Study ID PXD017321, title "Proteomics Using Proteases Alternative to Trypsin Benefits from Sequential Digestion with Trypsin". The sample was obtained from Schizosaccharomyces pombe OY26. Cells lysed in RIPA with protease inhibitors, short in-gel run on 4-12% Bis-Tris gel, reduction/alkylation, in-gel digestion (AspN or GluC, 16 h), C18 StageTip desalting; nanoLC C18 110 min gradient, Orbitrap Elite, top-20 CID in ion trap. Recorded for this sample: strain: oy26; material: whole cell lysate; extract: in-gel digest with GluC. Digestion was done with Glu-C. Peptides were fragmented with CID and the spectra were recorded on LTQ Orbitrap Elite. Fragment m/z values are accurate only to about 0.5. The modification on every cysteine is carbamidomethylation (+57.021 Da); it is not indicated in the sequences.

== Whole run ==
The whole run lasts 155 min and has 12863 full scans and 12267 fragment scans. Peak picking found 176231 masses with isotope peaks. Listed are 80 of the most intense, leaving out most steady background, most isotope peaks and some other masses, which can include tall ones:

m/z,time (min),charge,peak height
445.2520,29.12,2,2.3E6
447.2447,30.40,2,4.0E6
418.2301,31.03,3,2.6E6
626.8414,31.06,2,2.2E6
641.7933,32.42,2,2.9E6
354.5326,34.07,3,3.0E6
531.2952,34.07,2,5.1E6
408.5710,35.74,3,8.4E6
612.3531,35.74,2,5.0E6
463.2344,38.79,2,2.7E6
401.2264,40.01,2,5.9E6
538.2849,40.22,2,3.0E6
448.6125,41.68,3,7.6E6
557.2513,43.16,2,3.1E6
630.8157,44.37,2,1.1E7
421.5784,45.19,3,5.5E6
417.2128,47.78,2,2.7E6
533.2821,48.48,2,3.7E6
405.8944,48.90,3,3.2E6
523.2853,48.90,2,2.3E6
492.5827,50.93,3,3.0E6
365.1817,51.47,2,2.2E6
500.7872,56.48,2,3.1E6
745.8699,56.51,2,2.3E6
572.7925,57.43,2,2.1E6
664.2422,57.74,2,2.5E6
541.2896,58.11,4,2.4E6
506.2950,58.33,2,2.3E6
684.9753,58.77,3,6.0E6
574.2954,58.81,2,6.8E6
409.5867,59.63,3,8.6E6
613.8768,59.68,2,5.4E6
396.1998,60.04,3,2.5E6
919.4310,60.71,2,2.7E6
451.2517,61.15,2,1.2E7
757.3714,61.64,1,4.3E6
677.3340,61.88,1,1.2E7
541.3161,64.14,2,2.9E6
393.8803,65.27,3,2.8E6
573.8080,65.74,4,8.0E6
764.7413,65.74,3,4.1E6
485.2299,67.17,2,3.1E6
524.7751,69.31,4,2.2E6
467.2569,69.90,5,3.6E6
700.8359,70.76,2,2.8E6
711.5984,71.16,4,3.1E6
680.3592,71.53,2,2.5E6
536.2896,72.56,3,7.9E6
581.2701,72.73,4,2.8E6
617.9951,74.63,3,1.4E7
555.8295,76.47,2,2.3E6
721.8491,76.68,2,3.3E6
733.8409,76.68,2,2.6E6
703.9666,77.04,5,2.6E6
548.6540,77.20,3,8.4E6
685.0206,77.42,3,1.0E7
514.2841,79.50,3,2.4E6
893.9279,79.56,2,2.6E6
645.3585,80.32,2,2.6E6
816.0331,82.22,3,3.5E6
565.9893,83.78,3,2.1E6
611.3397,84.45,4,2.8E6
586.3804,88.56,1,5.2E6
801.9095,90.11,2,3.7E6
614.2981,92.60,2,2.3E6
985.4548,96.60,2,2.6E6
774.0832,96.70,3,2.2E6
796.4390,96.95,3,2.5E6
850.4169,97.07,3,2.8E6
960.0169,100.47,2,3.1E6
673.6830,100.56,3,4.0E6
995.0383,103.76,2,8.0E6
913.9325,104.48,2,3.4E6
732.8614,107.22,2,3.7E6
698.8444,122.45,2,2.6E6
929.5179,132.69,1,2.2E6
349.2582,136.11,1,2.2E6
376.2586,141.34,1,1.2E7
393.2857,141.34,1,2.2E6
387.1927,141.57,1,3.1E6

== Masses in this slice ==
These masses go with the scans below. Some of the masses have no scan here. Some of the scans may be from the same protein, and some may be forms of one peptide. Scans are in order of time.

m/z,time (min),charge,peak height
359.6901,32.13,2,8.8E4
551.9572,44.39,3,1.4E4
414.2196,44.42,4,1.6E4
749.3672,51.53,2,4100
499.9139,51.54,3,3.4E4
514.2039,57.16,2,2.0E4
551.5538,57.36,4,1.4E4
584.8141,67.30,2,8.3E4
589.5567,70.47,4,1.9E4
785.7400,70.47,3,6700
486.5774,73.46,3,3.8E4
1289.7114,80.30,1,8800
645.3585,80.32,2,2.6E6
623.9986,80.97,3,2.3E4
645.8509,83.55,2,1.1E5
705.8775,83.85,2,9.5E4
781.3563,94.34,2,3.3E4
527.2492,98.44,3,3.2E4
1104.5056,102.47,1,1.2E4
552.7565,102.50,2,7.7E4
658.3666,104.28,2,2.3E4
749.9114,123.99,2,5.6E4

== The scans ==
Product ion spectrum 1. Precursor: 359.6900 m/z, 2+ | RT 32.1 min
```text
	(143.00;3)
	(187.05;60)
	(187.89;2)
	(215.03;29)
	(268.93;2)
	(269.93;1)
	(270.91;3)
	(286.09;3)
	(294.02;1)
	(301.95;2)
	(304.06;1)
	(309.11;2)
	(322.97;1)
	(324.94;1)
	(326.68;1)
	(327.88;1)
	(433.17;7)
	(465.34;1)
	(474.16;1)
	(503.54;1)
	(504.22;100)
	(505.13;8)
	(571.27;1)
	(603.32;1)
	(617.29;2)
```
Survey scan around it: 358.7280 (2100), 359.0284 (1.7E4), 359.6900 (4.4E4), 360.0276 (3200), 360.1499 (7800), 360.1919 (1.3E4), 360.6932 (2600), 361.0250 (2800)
Best match: LTNGGKE
Estimated probability: 40%
Alternatives: DVAAAKSG, probability 30%; something unlisted, probability 30%
Another sequence also explains some of the peaks.
Protein: Myo-inositol transporter 1 (itr1, Q10286), if the peptide is right
Labelled peaks for the first candidate:
y5: 504.22
a2: 187.05
b2: 215.03
y5+i: 505.13
b6²⁺: 286.09

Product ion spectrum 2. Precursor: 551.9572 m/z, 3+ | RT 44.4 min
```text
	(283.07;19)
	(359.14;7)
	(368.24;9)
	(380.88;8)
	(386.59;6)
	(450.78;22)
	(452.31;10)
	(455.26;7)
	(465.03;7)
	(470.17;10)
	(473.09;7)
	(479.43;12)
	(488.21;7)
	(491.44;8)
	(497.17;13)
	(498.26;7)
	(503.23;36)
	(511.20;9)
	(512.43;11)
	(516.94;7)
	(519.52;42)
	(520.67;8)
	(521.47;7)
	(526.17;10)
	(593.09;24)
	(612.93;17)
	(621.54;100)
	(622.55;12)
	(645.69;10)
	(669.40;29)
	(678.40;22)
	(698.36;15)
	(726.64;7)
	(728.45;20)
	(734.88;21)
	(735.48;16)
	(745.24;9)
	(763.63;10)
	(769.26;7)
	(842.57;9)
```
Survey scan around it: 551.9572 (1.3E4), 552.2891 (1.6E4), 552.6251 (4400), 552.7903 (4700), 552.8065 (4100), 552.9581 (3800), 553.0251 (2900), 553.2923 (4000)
Best match: QGNLGFHQRQLARE
Estimated probability: 99%
Protein: Eukaryotic translation initiation factor 3 subunit H (eif3h, Q9UT48)
Labelled peaks:
y10²⁺: 621.54
y8²⁺: 519.52
b13³⁺: 503.23
y9²⁺: 593.09
y7²⁺: 450.78
y12²⁺: 734.88
b3-NH3: 283.07
b5: 470.17
y13²⁺: 763.63
b5-H2O or y11³⁺: 452.31
y4: 488.21

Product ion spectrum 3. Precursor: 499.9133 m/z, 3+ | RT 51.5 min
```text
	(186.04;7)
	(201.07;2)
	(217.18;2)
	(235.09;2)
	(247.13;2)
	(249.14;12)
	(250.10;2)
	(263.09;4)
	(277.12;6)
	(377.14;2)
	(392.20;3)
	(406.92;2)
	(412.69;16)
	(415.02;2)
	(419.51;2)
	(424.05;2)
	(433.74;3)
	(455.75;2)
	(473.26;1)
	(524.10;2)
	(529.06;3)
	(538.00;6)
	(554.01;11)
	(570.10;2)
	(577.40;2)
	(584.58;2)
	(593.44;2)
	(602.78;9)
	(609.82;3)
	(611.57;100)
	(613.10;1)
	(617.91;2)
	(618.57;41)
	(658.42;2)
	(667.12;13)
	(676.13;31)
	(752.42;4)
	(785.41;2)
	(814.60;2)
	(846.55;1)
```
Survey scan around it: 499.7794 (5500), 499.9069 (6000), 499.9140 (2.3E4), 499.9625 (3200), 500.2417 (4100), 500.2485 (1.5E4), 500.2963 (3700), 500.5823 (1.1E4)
Best match: FEDICQKTKTVE
Estimated probability: 90%
Protein: Transcriptional repressor tup12 (tup12, Q9UUG8)
Labelled peaks:
y10²⁺: 611.57
y11²⁺ or b11²⁺: 676.13
b11-H2O²⁺ or y11-H2O²⁺: 667.12
a2: 249.14
y9²⁺: 554.01
y10-NH3²⁺ or y10-H2O²⁺: 602.78
b2: 277.12
b3: 392.20
y5: 577.40
y2: 247.13

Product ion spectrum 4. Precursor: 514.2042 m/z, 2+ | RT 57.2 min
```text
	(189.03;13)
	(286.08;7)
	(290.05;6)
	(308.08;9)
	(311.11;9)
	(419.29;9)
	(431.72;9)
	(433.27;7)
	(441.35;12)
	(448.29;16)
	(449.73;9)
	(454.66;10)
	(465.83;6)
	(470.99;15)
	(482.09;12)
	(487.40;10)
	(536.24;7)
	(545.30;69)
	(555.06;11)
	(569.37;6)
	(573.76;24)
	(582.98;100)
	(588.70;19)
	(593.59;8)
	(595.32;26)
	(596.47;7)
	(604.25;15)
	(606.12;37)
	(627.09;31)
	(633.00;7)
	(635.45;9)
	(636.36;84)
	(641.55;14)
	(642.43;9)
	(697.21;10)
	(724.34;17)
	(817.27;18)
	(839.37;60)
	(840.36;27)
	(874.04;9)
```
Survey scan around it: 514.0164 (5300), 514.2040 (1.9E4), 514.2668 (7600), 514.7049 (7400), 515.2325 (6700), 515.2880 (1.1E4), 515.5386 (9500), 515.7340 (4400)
Best match: STDEFHYE
Estimated probability: 99%
Protein: Eukaryotic translation initiation factor 3 subunit H (eif3h, Q9UT48)
Labelled peaks:
y6: 839.37
y6+i: 840.36
y4: 595.32
y5: 724.34
y3: 448.29
y7²⁺: 470.99
b2: 189.03
y2: 311.11
y4+i: 596.47
b4: 433.27
b3-H2O: 286.08

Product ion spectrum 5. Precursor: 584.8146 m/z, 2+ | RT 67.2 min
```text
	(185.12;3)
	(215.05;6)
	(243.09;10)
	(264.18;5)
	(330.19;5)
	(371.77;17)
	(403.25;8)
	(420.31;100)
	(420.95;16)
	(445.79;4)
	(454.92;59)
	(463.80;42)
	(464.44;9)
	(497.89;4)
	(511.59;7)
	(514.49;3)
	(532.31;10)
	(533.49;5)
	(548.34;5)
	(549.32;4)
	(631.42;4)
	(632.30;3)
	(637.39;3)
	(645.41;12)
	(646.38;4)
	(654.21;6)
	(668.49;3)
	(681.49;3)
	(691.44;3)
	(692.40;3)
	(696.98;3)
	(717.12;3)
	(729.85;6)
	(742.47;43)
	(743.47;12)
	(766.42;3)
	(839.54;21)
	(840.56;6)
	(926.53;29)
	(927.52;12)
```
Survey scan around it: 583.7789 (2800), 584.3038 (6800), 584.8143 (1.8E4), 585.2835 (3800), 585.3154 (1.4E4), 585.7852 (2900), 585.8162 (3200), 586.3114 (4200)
Best match: LESPPIERVE
Estimated probability: 99%
Protein: Eukaryotic translation initiation factor 3 subunit H (eif3h, Q9UT48)
Labelled peaks:
y7²⁺: 420.31
y8-H2O²⁺: 454.92
y6: 742.47
y8²⁺: 463.80
y8: 926.53
y7: 839.54
y6²⁺: 371.77
y5: 645.41
y6+i: 743.47
y8+i: 927.52
y4: 532.31
b2: 243.09
y3: 403.25
y7+i: 840.56
b3: 330.19
y4+i: 533.49
y5+i: 646.38
b6: 637.39
b7: 766.42

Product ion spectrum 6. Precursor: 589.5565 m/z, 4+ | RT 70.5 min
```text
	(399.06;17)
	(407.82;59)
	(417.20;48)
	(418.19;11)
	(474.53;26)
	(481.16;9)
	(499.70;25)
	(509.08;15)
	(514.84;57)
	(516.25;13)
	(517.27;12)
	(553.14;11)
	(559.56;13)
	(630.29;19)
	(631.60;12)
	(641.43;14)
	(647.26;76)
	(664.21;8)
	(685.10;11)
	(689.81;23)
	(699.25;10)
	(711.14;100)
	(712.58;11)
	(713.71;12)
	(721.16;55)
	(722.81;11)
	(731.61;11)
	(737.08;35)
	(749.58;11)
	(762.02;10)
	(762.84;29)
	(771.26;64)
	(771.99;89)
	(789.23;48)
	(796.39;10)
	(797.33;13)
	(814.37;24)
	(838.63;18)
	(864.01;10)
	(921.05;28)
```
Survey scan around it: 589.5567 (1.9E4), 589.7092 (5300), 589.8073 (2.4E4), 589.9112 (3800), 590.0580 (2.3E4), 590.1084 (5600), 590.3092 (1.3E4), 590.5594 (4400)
Best match: KTWTASSLNSHNLTPSNVIRE
Estimated probability: 99%
Protein: Eukaryotic translation initiation factor 3 subunit H (eif3h, Q9UT48)
Labelled peaks:
b14²⁺: 771.26
y7²⁺: 407.82
y9²⁺ or b14³⁺: 514.84
b13²⁺: 721.16
y3: 417.20
y7: 814.37
y5: 630.29
y4: 516.25
y14²⁺ or y7-NH3: 797.33
y3+i: 418.19
y7-H2O: 796.39
b12²⁺: 664.21

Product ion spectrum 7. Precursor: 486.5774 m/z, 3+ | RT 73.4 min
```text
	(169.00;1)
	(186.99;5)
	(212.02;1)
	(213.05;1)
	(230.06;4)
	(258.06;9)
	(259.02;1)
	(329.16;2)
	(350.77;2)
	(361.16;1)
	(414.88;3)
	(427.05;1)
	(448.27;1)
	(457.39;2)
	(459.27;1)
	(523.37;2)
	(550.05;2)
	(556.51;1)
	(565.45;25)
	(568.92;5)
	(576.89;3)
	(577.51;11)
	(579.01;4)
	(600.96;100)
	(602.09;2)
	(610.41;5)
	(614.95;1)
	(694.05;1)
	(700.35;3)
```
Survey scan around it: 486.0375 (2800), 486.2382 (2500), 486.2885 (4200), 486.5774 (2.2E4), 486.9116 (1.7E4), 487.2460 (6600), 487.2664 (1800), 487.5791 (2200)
Best match: not identified

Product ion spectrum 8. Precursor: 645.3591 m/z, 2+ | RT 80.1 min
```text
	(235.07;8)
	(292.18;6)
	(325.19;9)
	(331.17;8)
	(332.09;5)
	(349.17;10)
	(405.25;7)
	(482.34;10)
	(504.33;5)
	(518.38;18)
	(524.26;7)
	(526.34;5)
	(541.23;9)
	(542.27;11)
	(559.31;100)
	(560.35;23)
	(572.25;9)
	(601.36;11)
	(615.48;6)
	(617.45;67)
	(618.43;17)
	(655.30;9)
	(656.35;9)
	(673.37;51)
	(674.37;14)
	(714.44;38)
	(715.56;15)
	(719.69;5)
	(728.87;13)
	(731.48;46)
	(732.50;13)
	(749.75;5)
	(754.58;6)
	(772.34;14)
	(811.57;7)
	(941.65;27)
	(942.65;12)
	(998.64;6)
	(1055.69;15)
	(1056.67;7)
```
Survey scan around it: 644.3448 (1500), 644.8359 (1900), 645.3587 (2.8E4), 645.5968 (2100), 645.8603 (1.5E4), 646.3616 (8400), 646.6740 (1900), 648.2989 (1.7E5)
Best match: YKIIVNPINSE
Estimated probability: 99%
Protein: Large ribosomal subunit protein uL23A (rpl2501, Q10330) (or a close relative)
Labelled peaks:
y5: 559.31
b5: 617.45
y6: 673.37
b6: 731.48
b6-NH3: 714.44
b8: 941.65
y5+i: 560.35
b4: 518.38
b5+i: 618.43
b6-NH3+i: 715.56
b9: 1055.69
y7: 772.34
y6+i: 674.37
b6+i: 732.50
b8+i: 942.65
y5-NH3: 542.27
y3: 349.17
y6-H2O: 655.30
y5-H2O: 541.23
y2: 235.07
y3-H2O: 331.17
b9+i: 1056.67
b7-NH3: 811.57
b3: 405.25
b2: 292.18
y9: 998.64

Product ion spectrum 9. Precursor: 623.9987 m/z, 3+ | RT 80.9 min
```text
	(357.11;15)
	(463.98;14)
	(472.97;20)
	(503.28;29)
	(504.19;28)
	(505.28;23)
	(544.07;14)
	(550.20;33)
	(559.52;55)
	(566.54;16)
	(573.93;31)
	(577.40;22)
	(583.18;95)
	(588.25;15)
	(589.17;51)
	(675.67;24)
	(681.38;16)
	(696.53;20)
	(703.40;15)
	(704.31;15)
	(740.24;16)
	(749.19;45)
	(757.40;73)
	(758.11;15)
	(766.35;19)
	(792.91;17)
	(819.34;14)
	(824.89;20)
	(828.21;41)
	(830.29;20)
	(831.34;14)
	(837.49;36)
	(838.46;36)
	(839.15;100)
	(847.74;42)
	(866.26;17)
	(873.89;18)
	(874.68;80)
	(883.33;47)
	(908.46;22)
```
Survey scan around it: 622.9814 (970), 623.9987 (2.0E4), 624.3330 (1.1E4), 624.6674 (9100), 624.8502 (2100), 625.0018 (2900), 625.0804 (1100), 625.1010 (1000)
Best match: QSSAFLSKLAGVRNAYAS
Estimated probability: 99%
Protein: Eukaryotic translation initiation factor 3 subunit H (eif3h, Q9UT48)
Labelled peaks:
b17³⁺: 589.17
b17²⁺: 883.33
y14²⁺: 749.19
b16²⁺: 847.74
y16²⁺: 828.21
y8: 837.49
y13²⁺: 675.67
y9: 908.46
b9-H2O²⁺: 472.97
b15²⁺: 766.35
y6: 681.38
b7-H2O: 703.40
b4-NH3: 357.11

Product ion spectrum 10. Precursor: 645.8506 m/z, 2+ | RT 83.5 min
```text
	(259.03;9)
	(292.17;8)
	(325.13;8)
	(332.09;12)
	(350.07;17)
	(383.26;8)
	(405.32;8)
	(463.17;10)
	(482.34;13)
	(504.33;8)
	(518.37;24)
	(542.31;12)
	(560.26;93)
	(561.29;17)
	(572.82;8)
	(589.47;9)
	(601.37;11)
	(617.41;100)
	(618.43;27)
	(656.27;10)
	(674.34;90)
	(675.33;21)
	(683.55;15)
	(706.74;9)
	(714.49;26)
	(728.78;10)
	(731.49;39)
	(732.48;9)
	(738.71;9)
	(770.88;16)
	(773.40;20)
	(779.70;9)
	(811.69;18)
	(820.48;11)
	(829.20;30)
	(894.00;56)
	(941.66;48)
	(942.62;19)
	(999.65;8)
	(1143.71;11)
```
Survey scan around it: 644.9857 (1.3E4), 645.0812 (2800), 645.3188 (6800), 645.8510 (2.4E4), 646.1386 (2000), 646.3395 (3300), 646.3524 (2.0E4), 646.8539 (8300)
Compared with scan 8, this peptide measures about 0.98 Da heavier. Recurring here: that scan's b2, b3, b4, b5, b6 and b8.
Best match: YKIIVNPIN(+0.98)SE
Estimated probability: 95%
Protein: Large ribosomal subunit protein uL23A (rpl2501, Q10330) (or a close relative)
Labelled peaks:
b5: 617.41
y5: 560.26
y6: 674.34
b8: 941.66
b6: 731.49
b5+i: 618.43
b6-NH3: 714.49
b4: 518.37
y6+i: 675.33
y7: 773.40
b8+i: 942.62
y3: 350.07
y5+i: 561.29
y5-H2O: 542.31
y3-H2O: 332.09
b10: 1143.71
y6-H2O: 656.27
y4: 463.17
b6+i: 732.48
a5: 589.47
y9: 999.65
b3: 405.32
b2: 292.17
b10²⁺: 572.82

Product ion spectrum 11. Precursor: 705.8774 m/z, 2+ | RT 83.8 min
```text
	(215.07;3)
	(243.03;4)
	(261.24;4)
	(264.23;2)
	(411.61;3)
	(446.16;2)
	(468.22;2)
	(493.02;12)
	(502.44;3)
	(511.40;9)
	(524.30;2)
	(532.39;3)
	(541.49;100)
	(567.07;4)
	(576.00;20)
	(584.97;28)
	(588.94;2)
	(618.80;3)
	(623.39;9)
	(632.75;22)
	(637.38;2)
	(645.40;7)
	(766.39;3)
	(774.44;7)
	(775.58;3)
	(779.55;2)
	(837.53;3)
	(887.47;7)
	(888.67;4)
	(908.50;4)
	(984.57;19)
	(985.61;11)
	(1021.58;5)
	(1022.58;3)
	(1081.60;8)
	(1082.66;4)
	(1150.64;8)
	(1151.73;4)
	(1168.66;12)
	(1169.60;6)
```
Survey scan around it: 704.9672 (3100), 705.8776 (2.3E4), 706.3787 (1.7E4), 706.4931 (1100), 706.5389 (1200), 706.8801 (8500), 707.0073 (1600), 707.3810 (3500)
Compared with scan 5, the neutral mass is about 242.13 Da heavier. Recurring here: that scan's b6 and b7. Shifted by that mass, divided by the ion's charge: scan 5's y3 to 645.40 (y5 here), y4 to 774.44 (y6 here), y5 to 887.47 (y7 here), y6 to 984.57 (y8 here), y6²⁺ to 493.02 (y8²⁺ here).
Best match: LESPPIERVELE
Estimated probability: 99%
Protein: Eukaryotic translation initiation factor 3 subunit H (eif3h, Q9UT48)
Labelled peaks:
y9²⁺: 541.49
y10²⁺: 584.97
b10²⁺ or y10-H2O²⁺: 576.00
y8: 984.57
y8²⁺: 493.02
y10: 1168.66
y8+i: 985.61
b9²⁺: 511.40
b11-H2O²⁺: 623.39
y9: 1081.60
y7: 887.47
y6: 774.44
y5: 645.40
y10+i: 1169.60
b9: 1021.58
y7+i: 888.67
y9+i: 1082.66
y2: 261.24
y6+i: 775.58
b9+i: 1022.58
b7: 766.39
b5: 524.30
b6: 637.38

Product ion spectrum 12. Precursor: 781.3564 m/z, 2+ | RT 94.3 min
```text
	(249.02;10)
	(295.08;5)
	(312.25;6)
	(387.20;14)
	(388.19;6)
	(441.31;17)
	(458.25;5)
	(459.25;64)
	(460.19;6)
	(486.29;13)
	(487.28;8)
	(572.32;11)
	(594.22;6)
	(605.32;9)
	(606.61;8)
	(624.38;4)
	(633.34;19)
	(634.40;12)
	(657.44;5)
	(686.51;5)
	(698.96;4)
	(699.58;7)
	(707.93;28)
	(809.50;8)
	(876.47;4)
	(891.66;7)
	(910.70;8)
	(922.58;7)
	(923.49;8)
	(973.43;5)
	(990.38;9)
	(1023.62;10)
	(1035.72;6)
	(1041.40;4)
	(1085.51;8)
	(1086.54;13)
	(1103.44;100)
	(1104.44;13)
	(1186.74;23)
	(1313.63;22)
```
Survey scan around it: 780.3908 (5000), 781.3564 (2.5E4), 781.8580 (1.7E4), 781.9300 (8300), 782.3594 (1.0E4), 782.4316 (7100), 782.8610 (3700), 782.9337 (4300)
Best match: AALEDCESNLPLTE
Estimated probability: 90%
Protein: Eukaryotic translation initiation factor 3 subunit H (eif3h, Q9UT48)
Labelled peaks:
b10: 1103.44
y4: 459.25
b12: 1313.63
y4-H2O: 441.31
b10-NH3: 1086.54
b10+i: 1104.44
y5: 572.32
y2: 249.02
b9: 990.38
b10-H2O: 1085.51
y4+i: 460.19
b9-NH3: 973.43
y6: 686.51
b8: 876.47

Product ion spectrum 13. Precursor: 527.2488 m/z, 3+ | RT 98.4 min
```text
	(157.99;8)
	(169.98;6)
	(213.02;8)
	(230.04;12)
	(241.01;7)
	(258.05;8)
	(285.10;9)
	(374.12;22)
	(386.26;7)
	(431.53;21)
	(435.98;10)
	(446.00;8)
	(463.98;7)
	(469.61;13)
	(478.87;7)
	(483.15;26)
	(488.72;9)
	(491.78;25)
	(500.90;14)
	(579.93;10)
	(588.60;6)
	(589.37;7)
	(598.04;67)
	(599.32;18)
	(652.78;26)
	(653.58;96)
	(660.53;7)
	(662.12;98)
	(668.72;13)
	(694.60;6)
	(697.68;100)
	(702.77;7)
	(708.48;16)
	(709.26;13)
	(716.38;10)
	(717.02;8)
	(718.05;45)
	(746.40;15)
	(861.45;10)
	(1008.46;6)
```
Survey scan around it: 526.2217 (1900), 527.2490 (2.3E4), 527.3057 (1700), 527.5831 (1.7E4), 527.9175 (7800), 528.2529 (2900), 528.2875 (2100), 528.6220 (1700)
Best match: WAQWFDFSKVHE
Estimated probability: 99%
Protein: SWI/SNF and RSC complexes subunit ssr1 (ssr1, O13788)
Labelled peaks:
y11²⁺: 697.68
y10²⁺: 662.12
y9²⁺: 598.04
y10-H2O²⁺: 652.78
y6²⁺: 374.12
y7²⁺: 431.53
y5: 599.32
y6: 746.40
a2: 230.04
y7: 861.45
y2: 285.10
b11²⁺: 717.02
b2: 258.05
b3: 386.26
y8: 1008.46

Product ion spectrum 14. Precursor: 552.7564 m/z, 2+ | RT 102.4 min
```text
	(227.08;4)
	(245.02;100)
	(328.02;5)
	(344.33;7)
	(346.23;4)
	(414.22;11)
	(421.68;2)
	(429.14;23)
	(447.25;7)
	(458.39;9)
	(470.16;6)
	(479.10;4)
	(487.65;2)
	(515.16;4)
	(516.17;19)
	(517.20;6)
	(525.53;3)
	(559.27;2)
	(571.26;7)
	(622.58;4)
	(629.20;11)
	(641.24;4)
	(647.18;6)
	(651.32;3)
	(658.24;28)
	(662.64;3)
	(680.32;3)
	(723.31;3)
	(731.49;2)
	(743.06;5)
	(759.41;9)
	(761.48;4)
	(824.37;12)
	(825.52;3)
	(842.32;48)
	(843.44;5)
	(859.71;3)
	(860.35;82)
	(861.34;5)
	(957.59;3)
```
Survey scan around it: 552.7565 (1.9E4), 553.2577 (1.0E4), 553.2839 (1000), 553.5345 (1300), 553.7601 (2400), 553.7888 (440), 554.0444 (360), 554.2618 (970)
Best match: (+42.01)-SDTTSLNVPE
Estimated probability: 99%
Protein: Eukaryotic translation initiation factor 3 subunit H (eif3h, Q9UT48)
Labelled peaks:
y2 or b2: 245.02
y8: 860.35
b8-H2O: 842.32
y6: 658.24
b4-H2O: 429.14
b5-H2O: 516.17
b6-H2O: 629.20
y7: 759.41
y4: 458.39
b4: 447.25
y5: 571.26
b5-H2O+i: 517.20
b6: 647.18
y8+i: 861.34
b3-H2O: 328.02
b7: 761.48
y6-NH3: 641.24
b3: 346.23

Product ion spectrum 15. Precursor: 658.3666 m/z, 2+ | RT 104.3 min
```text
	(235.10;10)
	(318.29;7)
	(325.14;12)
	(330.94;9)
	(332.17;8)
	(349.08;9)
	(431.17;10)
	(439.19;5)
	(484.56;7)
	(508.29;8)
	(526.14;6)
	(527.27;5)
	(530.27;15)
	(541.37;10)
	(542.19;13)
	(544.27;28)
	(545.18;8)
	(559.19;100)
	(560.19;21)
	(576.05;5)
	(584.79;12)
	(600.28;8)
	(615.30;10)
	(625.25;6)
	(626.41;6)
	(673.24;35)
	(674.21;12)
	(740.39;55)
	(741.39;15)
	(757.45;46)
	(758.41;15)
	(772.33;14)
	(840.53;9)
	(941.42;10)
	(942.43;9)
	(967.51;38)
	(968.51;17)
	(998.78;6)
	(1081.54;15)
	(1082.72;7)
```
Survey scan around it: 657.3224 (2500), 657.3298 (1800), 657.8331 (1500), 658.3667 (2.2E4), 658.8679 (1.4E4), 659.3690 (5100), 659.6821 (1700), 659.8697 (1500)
Against scan 8, this peptide measures about 26.01 Da heavier. The peaks in common include scan 8's y2, y3, y5, y6 and y7. Moved by the same mass: that scan's b2 to 318.29, b3 to 431.17, b4 to 544.27, b6 to 757.45, b8 to 967.51.
Best match: (+26.02)-YKIIVNPINSE
Estimated probability: 85%
Alternatives: something unlisted, probability 15%
Protein: Large ribosomal subunit protein uL23A (rpl2501, Q10330) (or a close relative)
Labelled peaks:
y5: 559.19
b6-NH3: 740.39
b6: 757.45
b8: 967.51
y6: 673.24
b4: 544.27
y5+i: 560.19
b8+i: 968.51
b6-NH3+i: 741.39
b6+i: 758.41
b9: 1081.54
y7: 772.33
y5-NH3: 542.19
b10²⁺: 584.79
y6+i: 674.21
b3: 431.17
b9²⁺: 541.37
y2: 235.10
y3: 349.08
b4+i: 545.18
b9+i: 1082.72
b2: 318.29
b5-NH3: 626.41
b4-H2O: 526.14
b5-H2O: 625.25

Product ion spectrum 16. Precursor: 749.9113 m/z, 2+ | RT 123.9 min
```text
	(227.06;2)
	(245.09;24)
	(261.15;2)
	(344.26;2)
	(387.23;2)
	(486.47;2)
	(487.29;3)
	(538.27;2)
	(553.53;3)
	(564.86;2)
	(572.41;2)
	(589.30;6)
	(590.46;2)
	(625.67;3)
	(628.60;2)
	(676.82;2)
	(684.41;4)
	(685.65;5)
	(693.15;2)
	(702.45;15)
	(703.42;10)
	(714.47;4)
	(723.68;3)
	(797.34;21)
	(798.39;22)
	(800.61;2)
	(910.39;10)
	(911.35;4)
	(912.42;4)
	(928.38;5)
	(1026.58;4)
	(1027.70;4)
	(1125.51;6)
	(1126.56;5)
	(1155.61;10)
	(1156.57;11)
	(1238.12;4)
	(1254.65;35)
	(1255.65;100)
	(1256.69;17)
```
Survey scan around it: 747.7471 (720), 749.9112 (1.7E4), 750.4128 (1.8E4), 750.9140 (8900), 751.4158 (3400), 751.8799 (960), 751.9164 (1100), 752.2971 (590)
Best match: FLLSQLPQVEVPE
Estimated probability: 99%
Protein: SWI/SNF and RSC complexes subunit ssr1 (ssr1, O13788)
Labelled peaks:
b11: 1254.65
y2: 245.09
y7: 797.34
b6: 702.45
y8: 910.39
b10: 1155.61
b5: 589.30
y10: 1125.51
y10+i: 1126.56
b6-H2O: 684.41
b9: 1026.58
y8+i: 911.35
y2-H2O: 227.06
b2: 261.15
b5+i: 590.46
y3: 344.26

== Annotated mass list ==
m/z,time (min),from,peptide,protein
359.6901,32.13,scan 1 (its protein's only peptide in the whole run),LTNGGKE (only a guess),"itr1, if the peptide is right (rests on one peptide)"
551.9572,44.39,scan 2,QGNLGFHQRQLARE,eif3h
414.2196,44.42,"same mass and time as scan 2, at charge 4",QGNLGFHQRQLARE,eif3h
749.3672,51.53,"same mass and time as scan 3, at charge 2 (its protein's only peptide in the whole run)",FEDICQKTKTVE,tup12 (rests on one peptide)
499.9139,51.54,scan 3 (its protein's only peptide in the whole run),FEDICQKTKTVE,tup12 (rests on one peptide)
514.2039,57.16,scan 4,STDEFHYE,eif3h
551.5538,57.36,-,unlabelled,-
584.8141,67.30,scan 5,LESPPIERVE,eif3h
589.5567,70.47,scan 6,KTWTASSLNSHNLTPSNVIRE,eif3h
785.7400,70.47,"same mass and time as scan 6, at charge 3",KTWTASSLNSHNLTPSNVIRE,eif3h
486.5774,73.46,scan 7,unlabelled,-
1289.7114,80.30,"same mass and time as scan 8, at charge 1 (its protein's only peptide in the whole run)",YKIIVNPINSE,rpl2501 (or a close relative) (rests on one peptide)
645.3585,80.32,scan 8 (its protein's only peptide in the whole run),YKIIVNPINSE,rpl2501 (or a close relative) (rests on one peptide)
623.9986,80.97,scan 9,QSSAFLSKLAGVRNAYAS,eif3h
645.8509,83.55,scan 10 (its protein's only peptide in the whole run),YKIIVNPIN(+0.98)SE,rpl2501 (or a close relative) (rests on one peptide)
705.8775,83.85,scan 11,LESPPIERVELE,eif3h
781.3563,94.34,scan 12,AALEDCESNLPLTE,eif3h
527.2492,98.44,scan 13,WAQWFDFSKVHE,ssr1
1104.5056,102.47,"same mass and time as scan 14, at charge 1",(+42.01)-SDTTSLNVPE,eif3h
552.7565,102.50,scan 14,(+42.01)-SDTTSLNVPE,eif3h
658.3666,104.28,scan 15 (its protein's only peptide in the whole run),(+26.02)-YKIIVNPINSE,rpl2501 (or a close relative) (rests on one peptide)
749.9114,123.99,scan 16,FLLSQLPQVEVPE,ssr1

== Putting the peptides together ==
- Scans 2, 4, 5, 6, 9, 11, 12 and 14: 8 peptides of Eukaryotic translation initiation factor 3 subunit H (eif3h, Q9UT48). These scans cover residues 2-23, 169-189, 221-234, 257-278 and 340-357 of its 357 residues.
- Scans 13 and 16: 2 peptides of SWI/SNF and RSC complexes subunit ssr1 (ssr1, O13788). These scans cover residues 44-68 of its 527 residues.